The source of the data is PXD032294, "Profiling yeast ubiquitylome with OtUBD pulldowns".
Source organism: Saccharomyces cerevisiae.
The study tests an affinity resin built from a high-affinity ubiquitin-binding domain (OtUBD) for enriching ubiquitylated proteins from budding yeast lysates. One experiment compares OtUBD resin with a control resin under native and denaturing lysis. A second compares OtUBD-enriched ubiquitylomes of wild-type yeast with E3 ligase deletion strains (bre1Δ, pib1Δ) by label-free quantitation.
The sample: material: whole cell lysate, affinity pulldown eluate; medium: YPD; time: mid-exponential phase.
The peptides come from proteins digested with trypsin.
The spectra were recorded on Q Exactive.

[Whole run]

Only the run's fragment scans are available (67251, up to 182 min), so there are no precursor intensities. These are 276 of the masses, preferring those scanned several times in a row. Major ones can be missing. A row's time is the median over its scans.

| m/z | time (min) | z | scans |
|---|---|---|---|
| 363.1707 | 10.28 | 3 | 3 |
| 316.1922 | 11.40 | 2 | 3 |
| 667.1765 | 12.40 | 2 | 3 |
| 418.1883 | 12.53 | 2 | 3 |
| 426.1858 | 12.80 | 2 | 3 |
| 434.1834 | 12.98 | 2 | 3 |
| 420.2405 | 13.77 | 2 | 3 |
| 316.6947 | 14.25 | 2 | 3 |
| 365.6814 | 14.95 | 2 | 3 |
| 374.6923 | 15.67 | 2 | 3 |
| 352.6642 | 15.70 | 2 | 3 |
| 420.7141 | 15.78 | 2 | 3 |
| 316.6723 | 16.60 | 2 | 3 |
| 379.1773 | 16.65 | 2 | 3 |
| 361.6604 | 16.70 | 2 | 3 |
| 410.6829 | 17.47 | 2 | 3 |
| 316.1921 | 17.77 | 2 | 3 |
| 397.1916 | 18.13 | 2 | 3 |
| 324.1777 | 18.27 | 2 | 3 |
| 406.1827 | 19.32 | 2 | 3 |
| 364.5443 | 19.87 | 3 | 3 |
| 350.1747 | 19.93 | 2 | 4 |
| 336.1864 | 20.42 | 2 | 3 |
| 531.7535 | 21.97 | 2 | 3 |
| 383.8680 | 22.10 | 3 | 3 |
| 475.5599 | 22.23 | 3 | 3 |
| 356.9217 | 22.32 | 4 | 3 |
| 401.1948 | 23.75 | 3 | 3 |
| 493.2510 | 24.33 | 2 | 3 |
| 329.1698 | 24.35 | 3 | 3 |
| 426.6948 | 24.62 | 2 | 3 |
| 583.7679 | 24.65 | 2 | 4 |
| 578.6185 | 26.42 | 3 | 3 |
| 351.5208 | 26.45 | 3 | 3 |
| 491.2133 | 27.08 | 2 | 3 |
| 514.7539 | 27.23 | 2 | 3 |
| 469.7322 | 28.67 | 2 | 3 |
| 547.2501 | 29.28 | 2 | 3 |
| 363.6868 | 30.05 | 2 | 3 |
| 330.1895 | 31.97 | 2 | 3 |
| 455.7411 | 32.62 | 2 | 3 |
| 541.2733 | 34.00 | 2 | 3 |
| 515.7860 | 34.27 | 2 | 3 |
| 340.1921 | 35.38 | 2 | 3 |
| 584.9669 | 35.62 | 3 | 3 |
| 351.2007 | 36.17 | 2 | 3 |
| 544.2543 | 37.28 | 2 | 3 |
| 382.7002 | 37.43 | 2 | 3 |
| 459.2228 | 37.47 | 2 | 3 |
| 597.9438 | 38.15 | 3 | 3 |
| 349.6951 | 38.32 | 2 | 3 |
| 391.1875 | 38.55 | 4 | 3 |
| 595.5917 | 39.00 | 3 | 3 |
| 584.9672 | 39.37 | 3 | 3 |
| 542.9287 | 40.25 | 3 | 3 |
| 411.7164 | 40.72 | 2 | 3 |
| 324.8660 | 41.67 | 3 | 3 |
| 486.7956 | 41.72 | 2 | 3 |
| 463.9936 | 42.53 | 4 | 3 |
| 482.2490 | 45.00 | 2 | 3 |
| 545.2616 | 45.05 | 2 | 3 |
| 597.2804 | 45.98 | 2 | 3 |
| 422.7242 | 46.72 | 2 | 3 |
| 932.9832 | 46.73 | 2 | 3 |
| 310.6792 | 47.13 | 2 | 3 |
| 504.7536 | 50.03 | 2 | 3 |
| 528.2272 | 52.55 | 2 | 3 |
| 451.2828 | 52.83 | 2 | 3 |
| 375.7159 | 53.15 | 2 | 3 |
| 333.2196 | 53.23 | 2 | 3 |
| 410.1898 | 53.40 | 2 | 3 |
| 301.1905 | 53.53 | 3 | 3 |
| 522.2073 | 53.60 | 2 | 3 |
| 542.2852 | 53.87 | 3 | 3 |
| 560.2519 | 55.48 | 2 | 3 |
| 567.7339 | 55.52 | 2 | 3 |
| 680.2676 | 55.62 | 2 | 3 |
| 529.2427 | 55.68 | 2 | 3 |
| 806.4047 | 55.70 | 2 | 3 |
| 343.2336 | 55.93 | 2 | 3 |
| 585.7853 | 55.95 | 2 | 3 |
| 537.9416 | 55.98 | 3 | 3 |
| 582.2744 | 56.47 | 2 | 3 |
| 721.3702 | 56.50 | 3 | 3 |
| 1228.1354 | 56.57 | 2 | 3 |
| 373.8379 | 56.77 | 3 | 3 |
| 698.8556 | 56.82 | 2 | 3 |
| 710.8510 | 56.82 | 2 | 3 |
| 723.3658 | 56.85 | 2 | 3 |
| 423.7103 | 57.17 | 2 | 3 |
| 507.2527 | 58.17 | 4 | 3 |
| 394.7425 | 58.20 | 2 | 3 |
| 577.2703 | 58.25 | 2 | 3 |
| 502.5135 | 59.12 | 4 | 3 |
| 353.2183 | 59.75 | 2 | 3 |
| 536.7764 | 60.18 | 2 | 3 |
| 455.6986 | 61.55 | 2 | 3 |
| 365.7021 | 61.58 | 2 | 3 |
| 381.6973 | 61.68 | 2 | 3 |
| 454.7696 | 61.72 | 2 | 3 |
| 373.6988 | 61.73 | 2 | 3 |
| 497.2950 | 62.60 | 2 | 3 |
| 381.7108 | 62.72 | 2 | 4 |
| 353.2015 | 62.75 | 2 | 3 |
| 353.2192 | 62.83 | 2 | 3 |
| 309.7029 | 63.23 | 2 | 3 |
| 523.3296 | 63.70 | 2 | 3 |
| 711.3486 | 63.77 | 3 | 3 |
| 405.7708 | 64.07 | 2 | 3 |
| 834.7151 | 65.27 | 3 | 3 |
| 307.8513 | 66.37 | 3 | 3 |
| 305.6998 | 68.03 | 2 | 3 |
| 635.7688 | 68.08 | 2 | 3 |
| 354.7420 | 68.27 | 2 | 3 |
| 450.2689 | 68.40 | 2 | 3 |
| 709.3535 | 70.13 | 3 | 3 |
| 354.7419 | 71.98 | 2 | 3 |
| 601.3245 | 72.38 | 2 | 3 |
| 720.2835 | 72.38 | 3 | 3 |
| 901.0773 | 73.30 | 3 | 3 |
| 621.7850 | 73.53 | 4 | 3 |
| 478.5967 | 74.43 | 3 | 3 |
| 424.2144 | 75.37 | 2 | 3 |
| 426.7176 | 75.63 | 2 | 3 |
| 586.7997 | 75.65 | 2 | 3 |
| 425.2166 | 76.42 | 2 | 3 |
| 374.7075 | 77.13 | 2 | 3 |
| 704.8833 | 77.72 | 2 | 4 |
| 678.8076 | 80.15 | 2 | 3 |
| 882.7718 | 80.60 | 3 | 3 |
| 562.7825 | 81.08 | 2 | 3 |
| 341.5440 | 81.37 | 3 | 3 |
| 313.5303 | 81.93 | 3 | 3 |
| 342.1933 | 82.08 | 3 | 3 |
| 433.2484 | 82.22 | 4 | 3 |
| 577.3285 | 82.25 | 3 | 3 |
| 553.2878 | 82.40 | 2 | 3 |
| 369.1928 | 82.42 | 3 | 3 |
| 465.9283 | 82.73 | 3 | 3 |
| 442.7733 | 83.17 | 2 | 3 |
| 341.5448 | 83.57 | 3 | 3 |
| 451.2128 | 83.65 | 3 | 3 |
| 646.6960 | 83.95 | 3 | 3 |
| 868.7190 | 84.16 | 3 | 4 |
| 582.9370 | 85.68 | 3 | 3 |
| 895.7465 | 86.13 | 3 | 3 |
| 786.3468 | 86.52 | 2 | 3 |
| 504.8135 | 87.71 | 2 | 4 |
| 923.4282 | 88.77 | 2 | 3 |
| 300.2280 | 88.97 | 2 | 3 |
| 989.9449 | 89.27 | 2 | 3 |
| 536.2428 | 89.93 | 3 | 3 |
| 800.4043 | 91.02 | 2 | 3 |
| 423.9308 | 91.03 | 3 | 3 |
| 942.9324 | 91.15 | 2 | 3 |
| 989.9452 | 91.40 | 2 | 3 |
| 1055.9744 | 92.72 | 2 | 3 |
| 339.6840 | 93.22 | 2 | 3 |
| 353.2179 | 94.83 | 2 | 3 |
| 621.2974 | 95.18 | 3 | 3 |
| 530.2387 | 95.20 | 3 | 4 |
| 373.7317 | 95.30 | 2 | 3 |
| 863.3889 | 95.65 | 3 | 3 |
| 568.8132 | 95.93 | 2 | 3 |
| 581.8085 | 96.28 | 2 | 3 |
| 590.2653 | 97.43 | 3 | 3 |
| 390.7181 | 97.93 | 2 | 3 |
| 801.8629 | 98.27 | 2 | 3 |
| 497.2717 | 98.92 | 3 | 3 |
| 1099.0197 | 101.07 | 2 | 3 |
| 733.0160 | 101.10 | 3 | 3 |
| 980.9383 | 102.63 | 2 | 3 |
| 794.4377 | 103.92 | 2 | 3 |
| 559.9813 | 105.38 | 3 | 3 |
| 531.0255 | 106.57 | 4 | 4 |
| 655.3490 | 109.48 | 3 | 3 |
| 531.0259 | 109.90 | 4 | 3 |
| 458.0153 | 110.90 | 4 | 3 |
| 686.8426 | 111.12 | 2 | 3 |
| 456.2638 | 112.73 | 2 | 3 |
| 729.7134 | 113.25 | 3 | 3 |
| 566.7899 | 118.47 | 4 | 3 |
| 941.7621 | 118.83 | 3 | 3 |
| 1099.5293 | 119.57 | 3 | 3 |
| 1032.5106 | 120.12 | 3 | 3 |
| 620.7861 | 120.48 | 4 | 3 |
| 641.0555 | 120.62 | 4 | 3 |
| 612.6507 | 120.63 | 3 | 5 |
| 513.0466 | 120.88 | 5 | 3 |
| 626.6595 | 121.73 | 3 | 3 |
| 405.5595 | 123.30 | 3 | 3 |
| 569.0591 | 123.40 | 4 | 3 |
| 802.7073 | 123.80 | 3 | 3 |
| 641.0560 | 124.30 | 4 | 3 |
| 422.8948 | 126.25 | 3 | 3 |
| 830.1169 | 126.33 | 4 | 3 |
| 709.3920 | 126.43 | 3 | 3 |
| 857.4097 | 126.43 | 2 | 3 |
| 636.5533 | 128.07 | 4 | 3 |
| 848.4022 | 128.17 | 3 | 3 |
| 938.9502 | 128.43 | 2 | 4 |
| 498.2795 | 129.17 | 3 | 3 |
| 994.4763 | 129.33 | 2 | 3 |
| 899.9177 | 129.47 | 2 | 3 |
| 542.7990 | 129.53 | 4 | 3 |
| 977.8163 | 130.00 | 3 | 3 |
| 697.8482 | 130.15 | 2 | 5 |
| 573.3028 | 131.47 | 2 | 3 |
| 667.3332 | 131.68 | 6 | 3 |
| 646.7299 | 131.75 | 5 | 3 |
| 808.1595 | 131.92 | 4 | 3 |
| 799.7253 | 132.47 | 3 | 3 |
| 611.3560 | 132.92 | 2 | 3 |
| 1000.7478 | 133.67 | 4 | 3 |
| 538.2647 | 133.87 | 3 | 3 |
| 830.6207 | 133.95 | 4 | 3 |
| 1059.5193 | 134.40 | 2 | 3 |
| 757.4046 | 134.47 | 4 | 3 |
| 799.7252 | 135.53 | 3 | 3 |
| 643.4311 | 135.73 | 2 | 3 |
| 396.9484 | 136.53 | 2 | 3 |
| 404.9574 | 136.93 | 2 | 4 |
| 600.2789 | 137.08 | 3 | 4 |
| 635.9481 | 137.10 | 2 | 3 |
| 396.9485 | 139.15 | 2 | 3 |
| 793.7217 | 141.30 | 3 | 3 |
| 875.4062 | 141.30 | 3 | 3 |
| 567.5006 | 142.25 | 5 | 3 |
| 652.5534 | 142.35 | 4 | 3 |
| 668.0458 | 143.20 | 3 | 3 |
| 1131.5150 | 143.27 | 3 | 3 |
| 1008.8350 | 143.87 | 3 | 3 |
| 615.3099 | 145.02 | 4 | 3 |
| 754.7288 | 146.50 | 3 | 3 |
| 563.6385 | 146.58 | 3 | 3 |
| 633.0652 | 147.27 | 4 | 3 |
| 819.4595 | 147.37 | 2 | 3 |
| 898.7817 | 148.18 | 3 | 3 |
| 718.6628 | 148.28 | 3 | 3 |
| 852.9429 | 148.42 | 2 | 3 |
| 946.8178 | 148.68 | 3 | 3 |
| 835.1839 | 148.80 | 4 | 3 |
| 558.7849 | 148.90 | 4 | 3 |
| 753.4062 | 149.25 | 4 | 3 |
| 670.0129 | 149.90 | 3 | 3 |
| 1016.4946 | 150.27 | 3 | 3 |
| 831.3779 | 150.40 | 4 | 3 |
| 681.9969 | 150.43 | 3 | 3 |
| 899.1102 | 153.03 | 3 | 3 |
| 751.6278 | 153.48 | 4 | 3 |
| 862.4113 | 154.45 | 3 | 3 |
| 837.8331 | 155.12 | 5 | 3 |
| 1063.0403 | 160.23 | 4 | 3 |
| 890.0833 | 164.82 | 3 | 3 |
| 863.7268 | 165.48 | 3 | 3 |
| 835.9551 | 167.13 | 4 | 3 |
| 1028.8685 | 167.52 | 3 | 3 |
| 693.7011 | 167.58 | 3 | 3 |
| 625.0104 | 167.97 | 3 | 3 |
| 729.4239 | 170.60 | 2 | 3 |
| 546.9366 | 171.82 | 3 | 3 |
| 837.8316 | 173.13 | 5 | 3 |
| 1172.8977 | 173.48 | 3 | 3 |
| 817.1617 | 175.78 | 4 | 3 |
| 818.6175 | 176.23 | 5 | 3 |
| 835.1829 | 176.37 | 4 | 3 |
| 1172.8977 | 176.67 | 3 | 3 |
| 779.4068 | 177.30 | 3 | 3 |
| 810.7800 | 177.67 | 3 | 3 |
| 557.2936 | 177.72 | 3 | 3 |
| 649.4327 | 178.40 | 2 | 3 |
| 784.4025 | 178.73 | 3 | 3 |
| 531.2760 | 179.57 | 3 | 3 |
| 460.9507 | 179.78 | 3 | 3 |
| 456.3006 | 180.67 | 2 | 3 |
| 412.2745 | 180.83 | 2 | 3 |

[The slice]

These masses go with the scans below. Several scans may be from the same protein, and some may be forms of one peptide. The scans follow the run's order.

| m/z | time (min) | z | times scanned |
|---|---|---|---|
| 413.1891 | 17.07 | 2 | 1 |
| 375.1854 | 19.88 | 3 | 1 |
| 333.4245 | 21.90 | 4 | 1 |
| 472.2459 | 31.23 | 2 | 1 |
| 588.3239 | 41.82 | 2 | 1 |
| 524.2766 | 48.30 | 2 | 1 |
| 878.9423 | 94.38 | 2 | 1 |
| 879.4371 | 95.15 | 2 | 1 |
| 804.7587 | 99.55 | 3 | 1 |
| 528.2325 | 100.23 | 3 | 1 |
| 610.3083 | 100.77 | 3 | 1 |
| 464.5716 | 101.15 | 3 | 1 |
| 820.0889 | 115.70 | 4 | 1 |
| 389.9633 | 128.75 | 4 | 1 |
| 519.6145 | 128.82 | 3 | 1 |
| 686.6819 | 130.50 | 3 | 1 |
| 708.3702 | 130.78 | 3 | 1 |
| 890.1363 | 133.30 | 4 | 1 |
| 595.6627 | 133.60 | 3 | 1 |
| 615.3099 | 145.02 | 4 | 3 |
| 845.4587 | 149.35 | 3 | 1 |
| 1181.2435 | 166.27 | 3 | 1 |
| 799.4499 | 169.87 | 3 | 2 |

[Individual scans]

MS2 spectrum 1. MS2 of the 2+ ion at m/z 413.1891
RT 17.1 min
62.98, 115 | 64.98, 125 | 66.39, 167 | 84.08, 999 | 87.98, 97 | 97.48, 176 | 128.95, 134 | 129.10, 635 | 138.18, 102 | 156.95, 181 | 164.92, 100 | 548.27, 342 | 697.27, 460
Candidate: KC(+45.99)SATNR (0.90)
Source protein: Small ribosomal subunit protein eS21A (RPS21A, P0C0V8) (or a close relative)
Peaks accounted for:
84.08: immonium K-NH3
548.27: y5
697.27: y6

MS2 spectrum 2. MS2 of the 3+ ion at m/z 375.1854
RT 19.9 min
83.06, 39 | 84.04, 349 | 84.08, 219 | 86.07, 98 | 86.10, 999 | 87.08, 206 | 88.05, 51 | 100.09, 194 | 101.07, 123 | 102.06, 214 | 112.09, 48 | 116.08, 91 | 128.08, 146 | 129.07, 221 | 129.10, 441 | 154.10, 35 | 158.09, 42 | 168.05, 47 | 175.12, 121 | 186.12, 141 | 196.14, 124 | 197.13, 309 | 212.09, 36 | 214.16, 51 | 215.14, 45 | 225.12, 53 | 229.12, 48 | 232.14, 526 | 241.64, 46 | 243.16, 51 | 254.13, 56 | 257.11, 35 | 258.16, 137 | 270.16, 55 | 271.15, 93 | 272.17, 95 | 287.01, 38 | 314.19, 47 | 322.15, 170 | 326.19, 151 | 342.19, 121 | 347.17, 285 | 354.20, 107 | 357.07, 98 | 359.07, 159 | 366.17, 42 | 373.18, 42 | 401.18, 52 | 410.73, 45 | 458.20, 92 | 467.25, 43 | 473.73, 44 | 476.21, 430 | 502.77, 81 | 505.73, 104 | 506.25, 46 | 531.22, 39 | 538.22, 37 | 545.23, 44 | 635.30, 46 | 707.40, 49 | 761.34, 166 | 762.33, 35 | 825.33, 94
Candidate: IGKGETTDM(+15.99)R (0.98)
Source protein: Transcription initiation factor IIB (SUA7, P29055)
Peaks accounted for:
84.04: immonium E-H2O
84.08: immonium K-NH3
86.10: immonium L/I
102.06: immonium E
112.09: immonium R-NH3
158.09: y1-NH3
175.12: y1
258.16: y2-CH4SO
322.15: y2
373.18: y3-CH4SO
467.25: b5-H2O
473.73: y9-CH4SO^2
505.73: y9^2
538.22: y4
761.34: y7-CH4SO
825.33: y7

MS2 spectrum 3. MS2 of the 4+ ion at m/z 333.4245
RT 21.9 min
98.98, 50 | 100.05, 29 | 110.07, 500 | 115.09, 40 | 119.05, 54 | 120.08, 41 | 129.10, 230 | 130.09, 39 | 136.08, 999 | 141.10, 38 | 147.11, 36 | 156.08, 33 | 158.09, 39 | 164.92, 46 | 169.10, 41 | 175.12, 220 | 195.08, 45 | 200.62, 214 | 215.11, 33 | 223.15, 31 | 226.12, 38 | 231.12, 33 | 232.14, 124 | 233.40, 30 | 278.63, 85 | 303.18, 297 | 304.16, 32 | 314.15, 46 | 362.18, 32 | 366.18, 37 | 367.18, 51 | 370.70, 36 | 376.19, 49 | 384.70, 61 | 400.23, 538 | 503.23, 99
Candidate: KHHIDHYPAGR (0.99)
Source protein: Homoaconitase, mitochondrial (LYS4, P49367)
Peaks accounted for:
110.07: immonium H
136.08: immonium Y
141.10: int(PA-CO)
158.09: y1-NH3
169.10: int(PA)
175.12: y1
200.62: y4^2
215.11: y2-NH3
226.12: int(PAG)
232.14: y2
303.18: y3
366.18: int(HID)
376.19: b6-NH3^2
384.70: b6^2
400.23: y4
503.23: int(HHID)

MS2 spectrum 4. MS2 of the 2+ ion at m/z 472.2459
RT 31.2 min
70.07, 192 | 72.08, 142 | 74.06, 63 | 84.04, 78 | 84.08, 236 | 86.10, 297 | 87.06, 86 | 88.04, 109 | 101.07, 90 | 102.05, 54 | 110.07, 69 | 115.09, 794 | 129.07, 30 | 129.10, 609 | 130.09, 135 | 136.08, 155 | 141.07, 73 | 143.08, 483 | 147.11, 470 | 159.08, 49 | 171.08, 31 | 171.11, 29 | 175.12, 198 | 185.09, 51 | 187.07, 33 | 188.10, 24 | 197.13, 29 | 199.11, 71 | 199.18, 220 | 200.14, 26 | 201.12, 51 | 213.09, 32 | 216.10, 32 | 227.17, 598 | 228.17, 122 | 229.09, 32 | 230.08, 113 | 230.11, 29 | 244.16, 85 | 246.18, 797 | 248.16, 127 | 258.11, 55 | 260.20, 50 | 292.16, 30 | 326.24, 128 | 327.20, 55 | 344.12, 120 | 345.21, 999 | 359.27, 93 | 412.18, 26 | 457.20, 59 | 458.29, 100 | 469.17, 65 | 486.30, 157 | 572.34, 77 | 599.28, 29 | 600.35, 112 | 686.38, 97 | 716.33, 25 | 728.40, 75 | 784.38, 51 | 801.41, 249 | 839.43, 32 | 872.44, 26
Candidate: AADNNIPTK (0.99)
Source protein: Phosphoribosylglycinamide formyltransferase (ADE8, P04161)
Peaks accounted for:
70.07: immonium P
74.06: immonium T
84.08: immonium K-NH3
86.10: immonium L/I
87.06: immonium N
88.04: immonium D
115.09: a2
129.10: y1-H2O
130.09: y1-NH3
143.08: b2
147.11: y1
159.08: int(AD-CO)
171.11: int(PT-CO)
187.07: int(AD)
199.11: int(PT)
229.09: int(NN)
230.08: int(DN)
230.11: a3
248.16: y2
258.11: b3
327.20: y3-H2O
344.12: int(DNN)
345.21: y3
457.20: int(DNNI)
458.29: y4
469.17: b5-NH3
572.34: y5
599.28: b6
686.38: y6
784.38: y7-NH3
801.41: y7
872.44: y8

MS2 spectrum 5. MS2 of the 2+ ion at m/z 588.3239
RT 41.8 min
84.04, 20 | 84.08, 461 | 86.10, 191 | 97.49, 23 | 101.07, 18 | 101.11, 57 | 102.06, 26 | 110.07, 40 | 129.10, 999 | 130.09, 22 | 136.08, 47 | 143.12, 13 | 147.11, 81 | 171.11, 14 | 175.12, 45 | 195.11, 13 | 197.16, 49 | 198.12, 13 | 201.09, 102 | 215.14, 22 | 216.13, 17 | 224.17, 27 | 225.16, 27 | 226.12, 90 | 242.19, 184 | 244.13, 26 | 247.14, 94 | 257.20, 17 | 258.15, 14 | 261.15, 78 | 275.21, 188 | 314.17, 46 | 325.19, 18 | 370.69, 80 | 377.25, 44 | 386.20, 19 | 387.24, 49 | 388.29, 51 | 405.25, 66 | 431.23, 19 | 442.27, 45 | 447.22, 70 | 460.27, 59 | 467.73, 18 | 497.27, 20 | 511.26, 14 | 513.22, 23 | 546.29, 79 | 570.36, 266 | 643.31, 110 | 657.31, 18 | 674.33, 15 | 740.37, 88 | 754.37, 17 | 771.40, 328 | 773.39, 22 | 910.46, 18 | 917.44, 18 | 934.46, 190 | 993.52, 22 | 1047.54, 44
Candidate: KIYPQVGENK (0.99)
Source protein: Hydroxyacylglutathione hydrolase, cytoplasmic isozyme (GLO2, Q05584)
Peaks accounted for:
84.04: immonium E-H2O
84.08: immonium K-NH3
86.10: immonium L/I
101.07: immonium Q
101.11: a1
102.06: immonium E
129.10: y1-H2O
130.09: y1-NH3
136.08: immonium Y
147.11: y1
224.17: b2-H2O
225.16: b2-NH3
242.19: b2
244.13: y2-NH3
261.15: y2
325.19: int(PQV)
377.25: a3
386.20: y7^2
387.24: b3-H2O
405.25: b3
447.22: y4
467.73: y8^2
546.29: y5
657.31: y6-NH3
754.37: y7-NH3
771.40: y7
917.44: y8-NH3
934.46: y8
1047.54: y9

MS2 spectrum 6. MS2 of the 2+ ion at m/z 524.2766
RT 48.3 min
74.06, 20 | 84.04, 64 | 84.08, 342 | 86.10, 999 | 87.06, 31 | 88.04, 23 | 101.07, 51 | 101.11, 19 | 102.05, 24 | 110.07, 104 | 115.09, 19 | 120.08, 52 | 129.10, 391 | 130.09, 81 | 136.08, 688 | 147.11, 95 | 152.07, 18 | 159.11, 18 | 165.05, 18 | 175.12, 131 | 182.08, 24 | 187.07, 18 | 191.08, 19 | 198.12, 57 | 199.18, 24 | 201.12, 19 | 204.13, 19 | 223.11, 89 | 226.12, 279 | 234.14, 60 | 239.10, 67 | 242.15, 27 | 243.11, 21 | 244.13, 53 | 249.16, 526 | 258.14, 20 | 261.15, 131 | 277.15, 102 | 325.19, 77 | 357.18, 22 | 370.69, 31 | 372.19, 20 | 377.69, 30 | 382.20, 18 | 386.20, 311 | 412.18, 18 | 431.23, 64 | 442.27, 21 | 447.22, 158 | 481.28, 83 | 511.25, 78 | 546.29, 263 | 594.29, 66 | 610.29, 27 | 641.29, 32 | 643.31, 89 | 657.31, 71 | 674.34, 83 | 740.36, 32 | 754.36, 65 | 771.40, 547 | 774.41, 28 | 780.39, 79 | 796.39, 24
Against scan 5, the neutral mass is about 128.09 Da lighter. The peaks in common include scan 5's y1, y2, y4, y5, y7 and y7^2. Moved by the same mass: scan 5's b3 to 277.15 (b2 here).
Candidate: IYPQVGENK (0.99)
Source protein: Hydroxyacylglutathione hydrolase, cytoplasmic isozyme (GLO2, Q05584)
Peaks accounted for:
84.04: immonium E-H2O
84.08: immonium K-NH3
86.10: immonium L/I
87.06: immonium N
101.07: immonium Q
101.11: immonium K
102.05: immonium E
129.10: y1-H2O
130.09: y1-NH3
136.08: immonium Y
147.11: y1
187.07: int(GE)
198.12: int(PQ-CO)
226.12: int(PQ)
244.13: y2-NH3
249.16: a2
261.15: y2
277.15: b2
325.19: int(PQV)
372.19: y3-H2O
377.69: y7-NH3^2
382.20: int(PQVG)
386.20: y7^2
447.22: y4
511.25: int(PQVGE)
546.29: y5
674.34: y6
754.36: y7-NH3
771.40: y7

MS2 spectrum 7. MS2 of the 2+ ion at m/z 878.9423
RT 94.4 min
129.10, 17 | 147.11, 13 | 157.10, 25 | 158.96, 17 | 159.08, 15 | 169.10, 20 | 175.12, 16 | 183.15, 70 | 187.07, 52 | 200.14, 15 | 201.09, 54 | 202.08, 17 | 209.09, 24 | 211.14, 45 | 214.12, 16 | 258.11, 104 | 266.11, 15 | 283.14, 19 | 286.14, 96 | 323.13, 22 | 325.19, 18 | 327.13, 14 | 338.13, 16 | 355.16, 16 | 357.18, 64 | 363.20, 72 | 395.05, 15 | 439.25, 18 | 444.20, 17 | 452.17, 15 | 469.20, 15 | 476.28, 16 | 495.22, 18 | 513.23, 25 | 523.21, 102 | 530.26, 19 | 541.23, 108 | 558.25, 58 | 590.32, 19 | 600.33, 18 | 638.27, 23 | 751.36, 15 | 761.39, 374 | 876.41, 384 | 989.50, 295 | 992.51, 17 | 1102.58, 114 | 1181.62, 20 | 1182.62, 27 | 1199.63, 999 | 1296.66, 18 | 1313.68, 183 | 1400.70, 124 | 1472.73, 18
Candidate: VGEASNPLLDGNNLSTR (0.99)
Source protein: Transcription initiation factor IIB (SUA7, P29055)
Peaks accounted for:
129.10: a2
157.10: b2
159.08: int(AS)
175.12: y1
183.15: int(PL-CO)
187.07: int(GE)
201.09: int(EA)
202.08: int(SN)
211.14: int(PL)
258.11: int(GEA)
286.14: b3
325.19: int(NPL)
357.18: b4
363.20: y3
439.25: int(PLLD)
444.20: b5
476.28: y4
530.26: a6
541.23: b6-NH3
558.25: b6
590.32: y5
600.33: y11^2
638.27: b7-NH3
751.36: b8-NH3
761.39: y7
876.41: y8
989.50: y9
1102.58: y10
1181.62: y11-H2O
1182.62: y11-NH3
1199.63: y11
1296.66: y12-NH3
1313.68: y12
1400.70: y13

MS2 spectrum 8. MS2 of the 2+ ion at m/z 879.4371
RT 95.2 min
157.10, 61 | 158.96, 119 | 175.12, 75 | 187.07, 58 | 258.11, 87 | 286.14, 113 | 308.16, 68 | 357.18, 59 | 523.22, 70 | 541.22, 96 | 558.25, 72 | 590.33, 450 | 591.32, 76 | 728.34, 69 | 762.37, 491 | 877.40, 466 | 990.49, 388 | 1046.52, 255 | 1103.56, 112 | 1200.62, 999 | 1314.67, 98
Against scan 7, this peptide measures about 0.99 Da heavier. Recurring here: scan 7's b2, b3, b4, b6, y1 and y5. Moved by the same mass: scan 7's y7 to 762.37, y8 to 877.40, y9 to 990.49, y10 to 1103.56, y11 to 1200.62.
Candidate: VGEASNPLLDGN(+0.98)NLSTR (0.85) or VGEASNPLLDGNN(+0.98)LSTR (0.10)
Positional isomers that this scan does not fully resolve.
Source protein: Transcription initiation factor IIB (SUA7, P29055)
Peaks accounted for, taking the likeliest candidate:
157.10: b2
175.12: y1
187.07: int(GE)
258.11: int(GEA)
286.14: b3
357.18: b4
541.22: b6-NH3
558.25: b6
590.33: y5
762.37: y7
877.40: y8
990.49: y9
1103.56: y10
1200.62: y11
1314.67: y12

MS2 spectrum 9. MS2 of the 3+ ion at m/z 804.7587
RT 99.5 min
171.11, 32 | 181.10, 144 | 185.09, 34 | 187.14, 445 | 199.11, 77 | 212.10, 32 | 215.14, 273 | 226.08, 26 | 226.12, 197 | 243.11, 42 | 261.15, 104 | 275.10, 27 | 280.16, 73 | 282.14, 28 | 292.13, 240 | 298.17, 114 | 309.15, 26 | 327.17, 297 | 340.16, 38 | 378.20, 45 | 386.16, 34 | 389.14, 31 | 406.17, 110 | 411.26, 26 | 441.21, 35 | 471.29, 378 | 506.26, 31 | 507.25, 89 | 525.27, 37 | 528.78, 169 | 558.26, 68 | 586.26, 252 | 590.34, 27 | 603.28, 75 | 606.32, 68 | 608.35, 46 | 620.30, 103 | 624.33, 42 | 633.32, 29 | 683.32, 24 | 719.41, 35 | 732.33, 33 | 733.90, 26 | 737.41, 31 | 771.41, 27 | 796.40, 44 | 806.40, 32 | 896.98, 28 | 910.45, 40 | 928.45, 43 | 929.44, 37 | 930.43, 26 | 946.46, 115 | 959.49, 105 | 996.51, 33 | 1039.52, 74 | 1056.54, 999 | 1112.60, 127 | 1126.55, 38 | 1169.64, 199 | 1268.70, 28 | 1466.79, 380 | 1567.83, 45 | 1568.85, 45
Candidate: TLYQNPQTPTVLPSTYHPINK (0.99)
Source protein: Glycerol uptake/efflux facilitator protein (FPS1, P23900)
Peaks accounted for:
171.11: int(TP-CO)
181.10: int(TP-H2O)
185.09: int(PS)
187.14: a2
199.11: int(TP)
212.10: int(NP)
215.14: b2
226.12: int(PQ)
243.11: int(QN)
261.15: y2
280.16: int(PTV-H2O)
292.13: int(YQ)
298.17: int(PTV)
309.15: int(PQT-H2O)
327.17: int(PQT)
340.16: int(QNP)
378.20: b3
406.17: int(YQN)
411.26: int(PTVL)
441.21: int(NPQT)
471.29: y4
506.26: b4
528.78: y9^2
586.26: int(PSTYH)
603.28: b5-NH3
608.35: y5
620.30: b5
733.90: y13^2
771.41: y6
896.98: y16^2
928.45: b8-H2O
929.44: b8-NH3
946.46: b8
959.49: y8
1039.52: y9-NH3
1056.54: y9
1126.55: b10-H2O
1169.64: y10
1268.70: y11
1466.79: y13
1567.83: y14

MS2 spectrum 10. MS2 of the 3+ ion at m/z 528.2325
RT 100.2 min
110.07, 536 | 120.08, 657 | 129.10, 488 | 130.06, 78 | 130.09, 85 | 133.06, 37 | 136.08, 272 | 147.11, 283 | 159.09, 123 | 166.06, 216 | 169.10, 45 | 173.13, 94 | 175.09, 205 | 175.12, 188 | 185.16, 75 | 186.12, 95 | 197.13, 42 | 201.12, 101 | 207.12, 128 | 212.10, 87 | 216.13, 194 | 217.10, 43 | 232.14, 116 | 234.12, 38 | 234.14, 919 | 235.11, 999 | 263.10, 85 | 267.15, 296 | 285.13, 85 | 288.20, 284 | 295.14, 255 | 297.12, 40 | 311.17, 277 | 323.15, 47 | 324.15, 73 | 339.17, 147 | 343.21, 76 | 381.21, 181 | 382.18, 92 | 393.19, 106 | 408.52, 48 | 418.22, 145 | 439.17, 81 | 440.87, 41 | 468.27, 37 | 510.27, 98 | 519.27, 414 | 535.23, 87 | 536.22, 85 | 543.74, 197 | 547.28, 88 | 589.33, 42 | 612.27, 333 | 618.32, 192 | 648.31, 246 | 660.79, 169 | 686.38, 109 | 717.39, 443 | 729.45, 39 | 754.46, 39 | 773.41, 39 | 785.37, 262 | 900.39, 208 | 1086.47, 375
Candidate: DFPHWDHETWGR (0.99)
Source protein: Adenine deaminase (AAH1, P53909)
Peaks accounted for:
110.07: immonium H
120.08: immonium F
159.09: immonium W
175.12: y1
232.14: y2
235.11: a2
263.10: b2
324.15: int(HW)
393.19: y6^2
408.52: y9^3
418.22: y3
439.17: int(HWD)
440.87: y10^3
519.27: y4
535.23: y8-NH3^2
536.22: int(PHWD)
543.74: y8^2
612.27: y9^2
648.31: y5
660.79: y10^2
785.37: y6
900.39: y7
1086.47: y8

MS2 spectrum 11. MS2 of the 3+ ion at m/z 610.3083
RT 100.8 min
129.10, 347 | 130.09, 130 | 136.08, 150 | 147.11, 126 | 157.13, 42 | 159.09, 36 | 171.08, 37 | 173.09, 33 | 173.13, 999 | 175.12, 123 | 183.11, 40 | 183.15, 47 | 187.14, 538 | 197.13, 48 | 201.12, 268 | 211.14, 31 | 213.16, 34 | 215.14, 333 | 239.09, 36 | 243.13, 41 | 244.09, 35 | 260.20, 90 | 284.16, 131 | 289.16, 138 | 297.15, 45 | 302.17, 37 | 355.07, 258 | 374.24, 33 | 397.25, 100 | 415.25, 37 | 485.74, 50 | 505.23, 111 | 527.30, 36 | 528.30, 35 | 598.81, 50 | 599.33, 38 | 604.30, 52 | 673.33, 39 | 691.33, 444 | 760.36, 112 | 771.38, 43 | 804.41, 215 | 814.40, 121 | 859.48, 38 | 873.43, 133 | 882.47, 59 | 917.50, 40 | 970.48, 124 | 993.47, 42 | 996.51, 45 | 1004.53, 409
Candidate: SLSTQDSLNHELENLK as its M+1 isotope (0.90)
Source protein: DNA repair protein RAD50 (RAD50, P12753)
Peaks accounted for:
129.10: y1-H2O
130.09: y1-NH3
147.11: y1
173.13: a2
183.11: b2-H2O
201.12: b2
260.20: y2
284.16: int(LST-H2O)
302.17: int(LST)
374.24: y3
598.81: y10^2
599.33: y5-NH3
604.30: parent-NH3^3
814.40: y14^2
882.47: y7
996.51: y8

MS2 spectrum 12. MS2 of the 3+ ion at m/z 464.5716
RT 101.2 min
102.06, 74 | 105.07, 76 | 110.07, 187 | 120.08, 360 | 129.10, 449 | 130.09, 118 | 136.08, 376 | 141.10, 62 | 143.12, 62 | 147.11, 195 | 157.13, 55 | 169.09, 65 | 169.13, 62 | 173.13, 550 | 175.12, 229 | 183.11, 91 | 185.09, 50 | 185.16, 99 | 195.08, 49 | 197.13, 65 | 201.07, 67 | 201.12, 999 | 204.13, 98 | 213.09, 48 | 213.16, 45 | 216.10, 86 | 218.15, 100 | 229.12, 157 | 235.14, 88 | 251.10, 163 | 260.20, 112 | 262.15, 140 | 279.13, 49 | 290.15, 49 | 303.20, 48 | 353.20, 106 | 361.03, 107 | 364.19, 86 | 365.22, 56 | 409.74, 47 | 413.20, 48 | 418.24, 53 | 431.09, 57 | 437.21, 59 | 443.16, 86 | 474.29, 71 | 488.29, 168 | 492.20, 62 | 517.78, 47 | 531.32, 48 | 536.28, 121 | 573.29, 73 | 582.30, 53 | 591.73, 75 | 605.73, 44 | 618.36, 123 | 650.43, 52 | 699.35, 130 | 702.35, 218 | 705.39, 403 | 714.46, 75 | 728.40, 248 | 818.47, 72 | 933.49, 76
Candidate: DLETDISSLKDR (0.99)
Source protein: DNA repair protein RAD50 (RAD50, P12753)
Peaks accounted for:
102.06: immonium E
175.12: y1
201.12: a2
229.12: b2
290.15: y2
353.20: y6^2
409.74: y7^2
418.24: y3
517.78: y9^2
531.32: y4
573.29: y10-H2O^2
582.30: y10^2
618.36: y5
705.39: y6
818.47: y7
933.49: y8

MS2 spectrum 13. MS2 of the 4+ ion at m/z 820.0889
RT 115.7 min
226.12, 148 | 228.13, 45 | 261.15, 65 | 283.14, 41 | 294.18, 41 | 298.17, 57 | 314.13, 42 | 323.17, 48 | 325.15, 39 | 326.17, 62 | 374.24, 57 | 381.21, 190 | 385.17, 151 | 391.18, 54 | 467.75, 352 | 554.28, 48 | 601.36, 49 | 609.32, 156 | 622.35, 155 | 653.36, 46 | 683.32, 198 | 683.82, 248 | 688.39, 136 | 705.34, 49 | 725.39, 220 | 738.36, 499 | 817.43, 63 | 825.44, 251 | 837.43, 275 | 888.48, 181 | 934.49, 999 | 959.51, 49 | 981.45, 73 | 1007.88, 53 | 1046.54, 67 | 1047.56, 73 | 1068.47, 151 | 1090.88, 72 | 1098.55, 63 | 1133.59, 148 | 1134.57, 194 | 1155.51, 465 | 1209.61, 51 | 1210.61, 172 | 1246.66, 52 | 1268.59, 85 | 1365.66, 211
Candidate: DKWSEDENDTEEQHSNSC(+45.99)YPVEIDSFK (0.90)
Source protein: Protein SLM4 (SLM4, P38247)
Peaks accounted for:
226.12: b2-H2O
294.18: y2
326.17: int(PVE)
381.21: y3
467.75: y8^2
554.28: int(PVEID)
609.32: y5
738.36: y6
837.43: y7
934.49: y8
1007.88: b17-NH3^2
1090.88: b18^2

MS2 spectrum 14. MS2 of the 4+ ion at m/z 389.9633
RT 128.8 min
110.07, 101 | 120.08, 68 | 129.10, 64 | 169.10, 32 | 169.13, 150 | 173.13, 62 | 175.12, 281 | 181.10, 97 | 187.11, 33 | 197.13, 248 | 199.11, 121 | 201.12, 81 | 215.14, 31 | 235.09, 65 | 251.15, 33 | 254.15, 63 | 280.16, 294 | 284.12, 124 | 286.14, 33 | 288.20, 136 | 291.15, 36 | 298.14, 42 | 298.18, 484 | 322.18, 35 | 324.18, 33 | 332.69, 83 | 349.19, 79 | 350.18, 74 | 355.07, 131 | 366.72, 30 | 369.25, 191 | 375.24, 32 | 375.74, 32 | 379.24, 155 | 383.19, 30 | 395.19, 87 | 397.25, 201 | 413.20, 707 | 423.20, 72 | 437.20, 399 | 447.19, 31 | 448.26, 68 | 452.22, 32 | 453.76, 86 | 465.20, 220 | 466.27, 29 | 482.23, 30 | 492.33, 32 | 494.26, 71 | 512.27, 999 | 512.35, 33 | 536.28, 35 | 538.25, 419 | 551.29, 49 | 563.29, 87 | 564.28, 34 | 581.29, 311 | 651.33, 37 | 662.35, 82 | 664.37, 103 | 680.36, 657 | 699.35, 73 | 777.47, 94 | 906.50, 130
Candidate: KLHLGDLEITC(+45.99)IR (0.99)
Source protein: Hydroxyacylglutathione hydrolase, cytoplasmic isozyme (GLO2, Q05584)
Peaks accounted for:
110.07: immonium H
175.12: y1
286.14: int(LGD)
288.20: y2
324.18: b6-NH3^2
332.69: b6^2
423.20: int(HLGD)
437.20: y3
453.76: b8^2
492.33: b4
538.25: y4
581.29: y10-NH3^2
651.33: y5
664.37: b6
777.47: b7
906.50: b8

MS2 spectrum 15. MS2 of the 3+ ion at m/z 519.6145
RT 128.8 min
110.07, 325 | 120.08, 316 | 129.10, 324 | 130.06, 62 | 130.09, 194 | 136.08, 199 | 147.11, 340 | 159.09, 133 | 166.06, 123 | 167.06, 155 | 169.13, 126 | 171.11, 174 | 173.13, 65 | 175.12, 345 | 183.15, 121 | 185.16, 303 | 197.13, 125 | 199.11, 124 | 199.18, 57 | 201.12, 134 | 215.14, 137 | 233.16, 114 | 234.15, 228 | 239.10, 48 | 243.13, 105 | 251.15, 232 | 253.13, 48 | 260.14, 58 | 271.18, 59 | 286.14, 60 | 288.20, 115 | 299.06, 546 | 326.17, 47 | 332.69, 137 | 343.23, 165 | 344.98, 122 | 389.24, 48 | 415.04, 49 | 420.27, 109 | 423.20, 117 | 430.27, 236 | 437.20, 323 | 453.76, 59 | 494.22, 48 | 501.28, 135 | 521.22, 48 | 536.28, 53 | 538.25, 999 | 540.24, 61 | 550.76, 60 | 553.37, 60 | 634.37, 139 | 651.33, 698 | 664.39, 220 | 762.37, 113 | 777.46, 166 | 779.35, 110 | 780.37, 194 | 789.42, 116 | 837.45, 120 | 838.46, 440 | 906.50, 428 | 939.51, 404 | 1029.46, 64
The same neutral mass as scan 14, at another charge and at about the same time. Shared peaks include scan 14's b7, b8, b8^2, y1, y2, y3, y4 and y5.
Candidate: KLHLGDLEITC(+45.99)IR (0.99)
Source protein: Hydroxyacylglutathione hydrolase, cytoplasmic isozyme (GLO2, Q05584)
Peaks accounted for:
110.07: immonium H
175.12: y1
271.18: y2-NH3
286.14: int(LGD)
288.20: y2
326.17: y5^2
332.69: b6^2
389.24: b7^2
423.20: int(HLGD)
437.20: y3
453.76: b8^2
501.28: b9-H2O^2
521.22: y4-NH3
538.25: y4
651.33: y5
762.37: y6-H2O
777.46: b7
780.37: y6
906.50: b8

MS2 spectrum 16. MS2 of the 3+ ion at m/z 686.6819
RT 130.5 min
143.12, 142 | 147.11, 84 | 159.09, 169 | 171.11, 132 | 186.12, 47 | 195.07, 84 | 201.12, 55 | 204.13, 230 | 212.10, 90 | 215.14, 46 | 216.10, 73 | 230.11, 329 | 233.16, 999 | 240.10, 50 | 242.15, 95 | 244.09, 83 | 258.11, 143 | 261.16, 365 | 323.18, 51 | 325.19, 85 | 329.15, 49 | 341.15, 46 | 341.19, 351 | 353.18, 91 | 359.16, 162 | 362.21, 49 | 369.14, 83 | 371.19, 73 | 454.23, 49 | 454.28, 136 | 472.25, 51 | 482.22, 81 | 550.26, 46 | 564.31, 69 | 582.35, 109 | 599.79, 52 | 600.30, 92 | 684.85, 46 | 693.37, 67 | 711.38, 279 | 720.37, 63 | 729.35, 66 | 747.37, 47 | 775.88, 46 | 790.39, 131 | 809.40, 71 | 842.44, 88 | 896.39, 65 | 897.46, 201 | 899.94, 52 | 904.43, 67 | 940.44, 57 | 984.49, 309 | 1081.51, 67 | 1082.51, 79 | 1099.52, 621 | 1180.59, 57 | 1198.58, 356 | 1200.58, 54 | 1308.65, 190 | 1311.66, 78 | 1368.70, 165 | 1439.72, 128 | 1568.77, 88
Candidate: FLTQEAGLVDSWEQLHGK (0.99)
Source protein: Inositol phosphosphingolipids phospholipase C (ISC1, P40015)
Peaks accounted for:
143.12: int(GL-CO)
147.11: y1
159.09: immonium W
171.11: int(GL)
186.12: y2-H2O
204.13: y2
212.10: int(TQ-H2O)
215.14: int(LT)
230.11: int(TQ)
233.16: a2
240.10: int(QE-H2O)
242.15: int(QL)
258.11: int(QE)
261.16: b2
323.18: y3-H2O
329.15: int(QEA)
341.15: int(TQE-H2O)
341.19: y3
353.18: int(EQL-H2O)
359.16: int(TQE)
362.21: b3
371.19: int(EQL)
454.28: y4
472.25: b4-H2O
550.26: y9^2
599.79: y10^2
684.85: y12^2
693.37: y6-H2O
711.38: y6
720.37: y13^2
729.35: b7-H2O
747.37: b7
775.88: y14-H2O^2
842.44: b8-H2O
897.46: y7
984.49: y8
1081.51: y9-H2O
1082.51: y9-H2O isotope
1099.52: y9
1198.58: y10
1311.66: y11
1368.70: y12
1439.72: y13
1568.77: y14

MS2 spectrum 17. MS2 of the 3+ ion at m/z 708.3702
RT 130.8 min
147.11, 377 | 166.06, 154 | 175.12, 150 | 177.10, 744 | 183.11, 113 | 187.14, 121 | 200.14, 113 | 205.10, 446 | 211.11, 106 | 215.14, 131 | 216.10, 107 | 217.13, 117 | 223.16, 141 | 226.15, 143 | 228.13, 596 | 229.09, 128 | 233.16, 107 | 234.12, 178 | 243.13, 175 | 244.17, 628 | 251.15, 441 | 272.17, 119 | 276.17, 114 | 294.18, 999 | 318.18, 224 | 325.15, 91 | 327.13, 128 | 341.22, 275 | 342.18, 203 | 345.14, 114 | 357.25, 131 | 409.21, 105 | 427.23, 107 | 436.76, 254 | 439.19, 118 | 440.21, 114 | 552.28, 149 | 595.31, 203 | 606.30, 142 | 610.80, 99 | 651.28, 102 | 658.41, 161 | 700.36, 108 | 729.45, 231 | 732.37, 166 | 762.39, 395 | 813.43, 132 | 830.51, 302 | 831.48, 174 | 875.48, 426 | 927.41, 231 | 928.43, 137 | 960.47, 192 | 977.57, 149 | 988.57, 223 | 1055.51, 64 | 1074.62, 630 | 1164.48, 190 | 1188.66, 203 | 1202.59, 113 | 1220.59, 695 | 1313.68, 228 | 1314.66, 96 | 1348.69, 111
Candidate: GFLENTLKPYDLHSVDFK (0.90)
Source protein: Protein SLM4 (SLM4, P38247)
Peaks accounted for:
147.11: y1
177.10: a2
205.10: b2
276.17: y2-H2O
294.18: y2
318.18: b3
327.13: int(ENT-H2O)
345.14: int(ENT)
409.21: y3
439.19: int(HSVD)
595.31: y5
610.80: y10^2
732.37: y6
960.47: y8
1202.59: y10-H2O
1220.59: y10
1348.69: y11
Likely interfering peptide: INNPFTASTLLPK, charge 2, m/z 708.40; its peaks: b2 228.13, y2 244.17, b3 342.18, y3 357.25, y6 658.41, y7 729.45, y9 977.57, y10 1074.62, y11 1188.66

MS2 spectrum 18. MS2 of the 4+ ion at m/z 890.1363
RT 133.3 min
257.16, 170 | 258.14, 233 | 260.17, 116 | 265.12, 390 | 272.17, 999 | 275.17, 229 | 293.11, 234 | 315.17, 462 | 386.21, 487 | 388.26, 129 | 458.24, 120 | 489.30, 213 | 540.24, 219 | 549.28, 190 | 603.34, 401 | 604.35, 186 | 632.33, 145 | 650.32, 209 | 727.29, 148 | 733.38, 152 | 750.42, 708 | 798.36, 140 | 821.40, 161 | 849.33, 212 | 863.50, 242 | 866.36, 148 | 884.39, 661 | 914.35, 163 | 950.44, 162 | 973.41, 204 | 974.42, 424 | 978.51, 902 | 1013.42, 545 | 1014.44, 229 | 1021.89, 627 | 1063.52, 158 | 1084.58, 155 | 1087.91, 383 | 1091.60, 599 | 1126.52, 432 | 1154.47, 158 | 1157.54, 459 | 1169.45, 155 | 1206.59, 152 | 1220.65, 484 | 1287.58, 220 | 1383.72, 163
Candidate: HQHHPNDSNSPSDEDESEMYELDLFNTLQK as its M+1 isotope (0.99)
Source protein: Scramblase ANY1 (ANY1, Q03687)
Peaks accounted for:
257.16: y2-H2O
258.14: y2-NH3
265.12: int(YE-CO)
275.17: y2
293.11: int(YE)
388.26: y3
489.30: y4
540.24: b4
603.34: y5
727.29: b13^2
733.38: y6-NH3
750.42: y6
849.33: b15^2
863.50: y7
866.36: b7
978.51: y8
1021.89: b18^2
1091.60: y9
1154.47: b10
1220.65: y10
1383.72: y11

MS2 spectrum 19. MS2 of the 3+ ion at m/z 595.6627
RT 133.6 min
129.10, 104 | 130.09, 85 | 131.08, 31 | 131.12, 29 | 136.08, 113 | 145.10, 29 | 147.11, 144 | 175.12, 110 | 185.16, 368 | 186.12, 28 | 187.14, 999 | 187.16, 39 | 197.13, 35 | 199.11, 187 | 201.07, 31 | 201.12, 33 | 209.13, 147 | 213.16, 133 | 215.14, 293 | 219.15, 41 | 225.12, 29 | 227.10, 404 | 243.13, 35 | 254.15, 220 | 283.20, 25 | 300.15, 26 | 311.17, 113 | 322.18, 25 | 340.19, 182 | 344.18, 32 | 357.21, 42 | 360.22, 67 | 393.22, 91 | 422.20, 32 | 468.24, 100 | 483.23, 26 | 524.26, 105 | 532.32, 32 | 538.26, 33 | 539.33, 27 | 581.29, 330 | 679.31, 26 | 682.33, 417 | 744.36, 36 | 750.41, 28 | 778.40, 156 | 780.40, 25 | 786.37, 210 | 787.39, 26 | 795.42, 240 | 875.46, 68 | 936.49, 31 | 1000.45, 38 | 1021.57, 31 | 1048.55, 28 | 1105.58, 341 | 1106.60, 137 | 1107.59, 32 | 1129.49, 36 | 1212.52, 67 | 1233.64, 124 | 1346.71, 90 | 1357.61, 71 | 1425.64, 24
Candidate: no peptide assigned

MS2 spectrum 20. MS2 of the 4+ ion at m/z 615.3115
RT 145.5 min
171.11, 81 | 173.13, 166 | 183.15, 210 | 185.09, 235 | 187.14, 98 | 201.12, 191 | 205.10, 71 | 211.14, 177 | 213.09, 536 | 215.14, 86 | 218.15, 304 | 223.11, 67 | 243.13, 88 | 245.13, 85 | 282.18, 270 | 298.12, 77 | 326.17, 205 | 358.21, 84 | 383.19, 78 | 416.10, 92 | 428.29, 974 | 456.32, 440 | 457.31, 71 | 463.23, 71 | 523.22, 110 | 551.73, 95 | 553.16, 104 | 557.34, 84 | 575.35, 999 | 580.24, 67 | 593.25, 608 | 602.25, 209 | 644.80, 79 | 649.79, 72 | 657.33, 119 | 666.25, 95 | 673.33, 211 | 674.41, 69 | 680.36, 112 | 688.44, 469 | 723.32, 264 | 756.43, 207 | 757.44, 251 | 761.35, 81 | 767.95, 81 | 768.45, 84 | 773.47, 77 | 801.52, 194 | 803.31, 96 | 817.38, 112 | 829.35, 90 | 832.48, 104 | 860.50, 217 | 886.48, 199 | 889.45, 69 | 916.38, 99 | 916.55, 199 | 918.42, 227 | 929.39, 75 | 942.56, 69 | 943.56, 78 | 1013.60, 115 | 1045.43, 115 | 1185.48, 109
Candidate: C(+45.99)EHHLHLEGTLEPDLLFPLAK (0.99)
Source protein: Adenine deaminase (AAH1, P53909)
Peaks accounted for:
183.15: int(PL-CO)
185.09: int(PD-CO)
187.14: int(TL-CO)
201.12: y2-NH3
211.14: int(PL)
213.09: int(PD)
215.14: int(TL)
218.15: y2
243.13: int(LE)
245.13: int(FP)
282.18: int(PLA)
326.17: int(PDL)
358.21: int(LFP)
416.10: b3
428.29: y4
523.22: b8^2
551.73: b9^2
553.16: b4
575.35: y5
593.25: b10-H2O^2
602.25: b10^2
649.79: b11-H2O^2
666.25: b5
688.44: y6
723.32: b12^2
801.52: y7
803.31: b6
829.35: b14^2
916.38: b7
916.55: y8
1013.60: y9
1045.43: b8
1185.48: b10-H2O

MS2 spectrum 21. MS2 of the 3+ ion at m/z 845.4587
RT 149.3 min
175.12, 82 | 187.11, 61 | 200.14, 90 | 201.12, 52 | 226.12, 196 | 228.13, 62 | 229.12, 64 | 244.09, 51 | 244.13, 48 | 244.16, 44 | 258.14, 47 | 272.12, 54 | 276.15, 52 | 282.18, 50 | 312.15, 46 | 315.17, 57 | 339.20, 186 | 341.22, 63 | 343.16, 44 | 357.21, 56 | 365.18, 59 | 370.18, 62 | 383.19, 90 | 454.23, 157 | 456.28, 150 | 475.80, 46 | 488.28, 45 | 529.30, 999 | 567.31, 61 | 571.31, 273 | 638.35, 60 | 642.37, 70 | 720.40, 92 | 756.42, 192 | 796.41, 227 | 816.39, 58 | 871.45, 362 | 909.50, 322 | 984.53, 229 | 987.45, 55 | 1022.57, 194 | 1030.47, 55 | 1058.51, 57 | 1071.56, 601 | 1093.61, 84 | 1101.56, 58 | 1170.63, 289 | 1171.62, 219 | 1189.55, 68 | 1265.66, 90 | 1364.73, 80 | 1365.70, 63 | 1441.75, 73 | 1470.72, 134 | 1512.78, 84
Candidate: DKLVDPQLIAN(+0.98)GVVSLDNLPGVEK (0.98)
Source protein: Transcription initiation factor IIB (SUA7, P29055)
Peaks accounted for:
187.11: int(VS)
200.14: int(NL-CO)
201.12: int(SL)
226.12: b2-H2O
228.13: int(NL)
229.12: int(LD)
244.09: int(AN(+0.98)G)
244.13: b2
258.14: y2-H2O
272.12: int(N(+0.98)GV)
276.15: y2
312.15: int(VDP)
339.20: b3-H2O
343.16: int(LDN)
357.21: b3
383.19: int(PGVE)
454.23: int(DPQL)
456.28: b4
529.30: y5
571.31: b5
638.35: int(PQLIAN(+0.98))
642.37: y6
756.42: y7
796.41: b7
871.45: y8
909.50: b8
984.53: y9
1022.57: b9
1071.56: y10
1093.61: b10
1170.63: y11
1265.66: b12
1364.73: b13
1441.75: y14
1512.78: y15

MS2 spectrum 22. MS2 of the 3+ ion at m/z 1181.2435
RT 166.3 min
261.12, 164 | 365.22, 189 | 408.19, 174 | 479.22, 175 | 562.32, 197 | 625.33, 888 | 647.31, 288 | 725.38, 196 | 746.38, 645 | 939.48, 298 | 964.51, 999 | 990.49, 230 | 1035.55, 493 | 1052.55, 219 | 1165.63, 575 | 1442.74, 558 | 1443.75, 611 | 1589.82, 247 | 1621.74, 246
Candidate: FLDRDVPFSLNSDDPAYFGGYILDVYTQVSK (0.90)
Source protein: Adenine deaminase (AAH1, P53909)
Peaks accounted for:
562.32: y5
647.31: b5
725.38: y6
746.38: b6
939.48: y8
990.49: b8
1035.55: y9-NH3
1052.55: y9
1165.63: y10
1442.74: y13
1443.75: y13 isotope
1589.82: y14
1621.74: b14

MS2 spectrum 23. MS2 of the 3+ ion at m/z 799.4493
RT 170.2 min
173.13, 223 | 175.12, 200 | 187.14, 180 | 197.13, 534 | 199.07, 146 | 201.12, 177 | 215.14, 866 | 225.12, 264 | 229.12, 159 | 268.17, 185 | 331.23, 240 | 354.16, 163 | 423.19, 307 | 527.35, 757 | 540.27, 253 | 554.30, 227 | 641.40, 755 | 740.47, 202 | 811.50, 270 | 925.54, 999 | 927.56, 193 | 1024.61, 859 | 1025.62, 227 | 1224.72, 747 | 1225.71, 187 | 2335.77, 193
Candidate: no peptide assigned

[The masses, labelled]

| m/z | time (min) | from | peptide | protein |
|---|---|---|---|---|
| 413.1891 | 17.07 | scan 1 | KC(+45.99)SATNR | RPS21A (or a close relative) |
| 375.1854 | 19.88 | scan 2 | IGKGETTDM(+15.99)R | SUA7 |
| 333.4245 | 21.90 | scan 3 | KHHIDHYPAGR | LYS4 |
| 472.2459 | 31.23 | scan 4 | AADNNIPTK | ADE8 |
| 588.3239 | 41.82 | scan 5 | KIYPQVGENK | GLO2 |
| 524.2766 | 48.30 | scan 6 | IYPQVGENK | GLO2 |
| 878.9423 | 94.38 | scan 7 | VGEASNPLLDGNNLSTR | SUA7 |
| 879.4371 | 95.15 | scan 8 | VGEASNPLLDGN(+0.98)NLSTR (site uncertain) | SUA7 |
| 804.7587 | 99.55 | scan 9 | TLYQNPQTPTVLPSTYHPINK | FPS1 |
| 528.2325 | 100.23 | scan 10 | DFPHWDHETWGR | AAH1 |
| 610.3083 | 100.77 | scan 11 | SLSTQDSLNHELENLK as its M+1 isotope | RAD50 |
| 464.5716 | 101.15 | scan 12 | DLETDISSLKDR | RAD50 |
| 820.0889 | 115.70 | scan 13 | DKWSEDENDTEEQHSNSC(+45.99)YPVEIDSFK | SLM4 |
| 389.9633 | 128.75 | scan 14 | KLHLGDLEITC(+45.99)IR | GLO2 |
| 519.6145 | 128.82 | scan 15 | KLHLGDLEITC(+45.99)IR | GLO2 |
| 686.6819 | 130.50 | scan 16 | FLTQEAGLVDSWEQLHGK | ISC1 |
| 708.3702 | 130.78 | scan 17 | GFLENTLKPYDLHSVDFK | SLM4 |
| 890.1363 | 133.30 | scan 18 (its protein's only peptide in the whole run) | HQHHPNDSNSPSDEDESEMYELDLFNTLQK as its M+1 isotope | ANY1 (rests on one peptide) |
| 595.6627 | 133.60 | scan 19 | not assigned | - |
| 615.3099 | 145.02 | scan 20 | C(+45.99)EHHLHLEGTLEPDLLFPLAK | AAH1 |
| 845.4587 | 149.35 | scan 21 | DKLVDPQLIAN(+0.98)GVVSLDNLPGVEK | SUA7 |
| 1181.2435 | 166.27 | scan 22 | FLDRDVPFSLNSDDPAYFGGYILDVYTQVSK | AAH1 |
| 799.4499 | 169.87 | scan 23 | not assigned | - |

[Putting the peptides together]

- Scans 2, 7, 8 and 21: 3 peptides of Transcription initiation factor IIB (SUA7, P29055). These scans cover residues 79-105 and 321-344 of its 345 residues.
- Scans 5, 6, 14 and 15: 3 peptides of Hydroxyacylglutathione hydrolase, cytoplasmic isozyme (GLO2, Q05584). These scans cover residues 105-117 and 200-209 of its 274 residues.
- Scans 10, 20 and 22: 3 peptides of Adenine deaminase (AAH1, P53909). These scans cover residues 13-33 and 273-315 of its 347 residues.
- Scans 11 and 12: 2 peptides of DNA repair protein RAD50 (RAD50, P12753). These scans cover residues 322-333 and 463-478 of its 1312 residues.
- Scans 13 and 17: 2 peptides of Protein SLM4 (SLM4, P38247). These scans cover residues 11-28 and 78-104 of its 162 residues.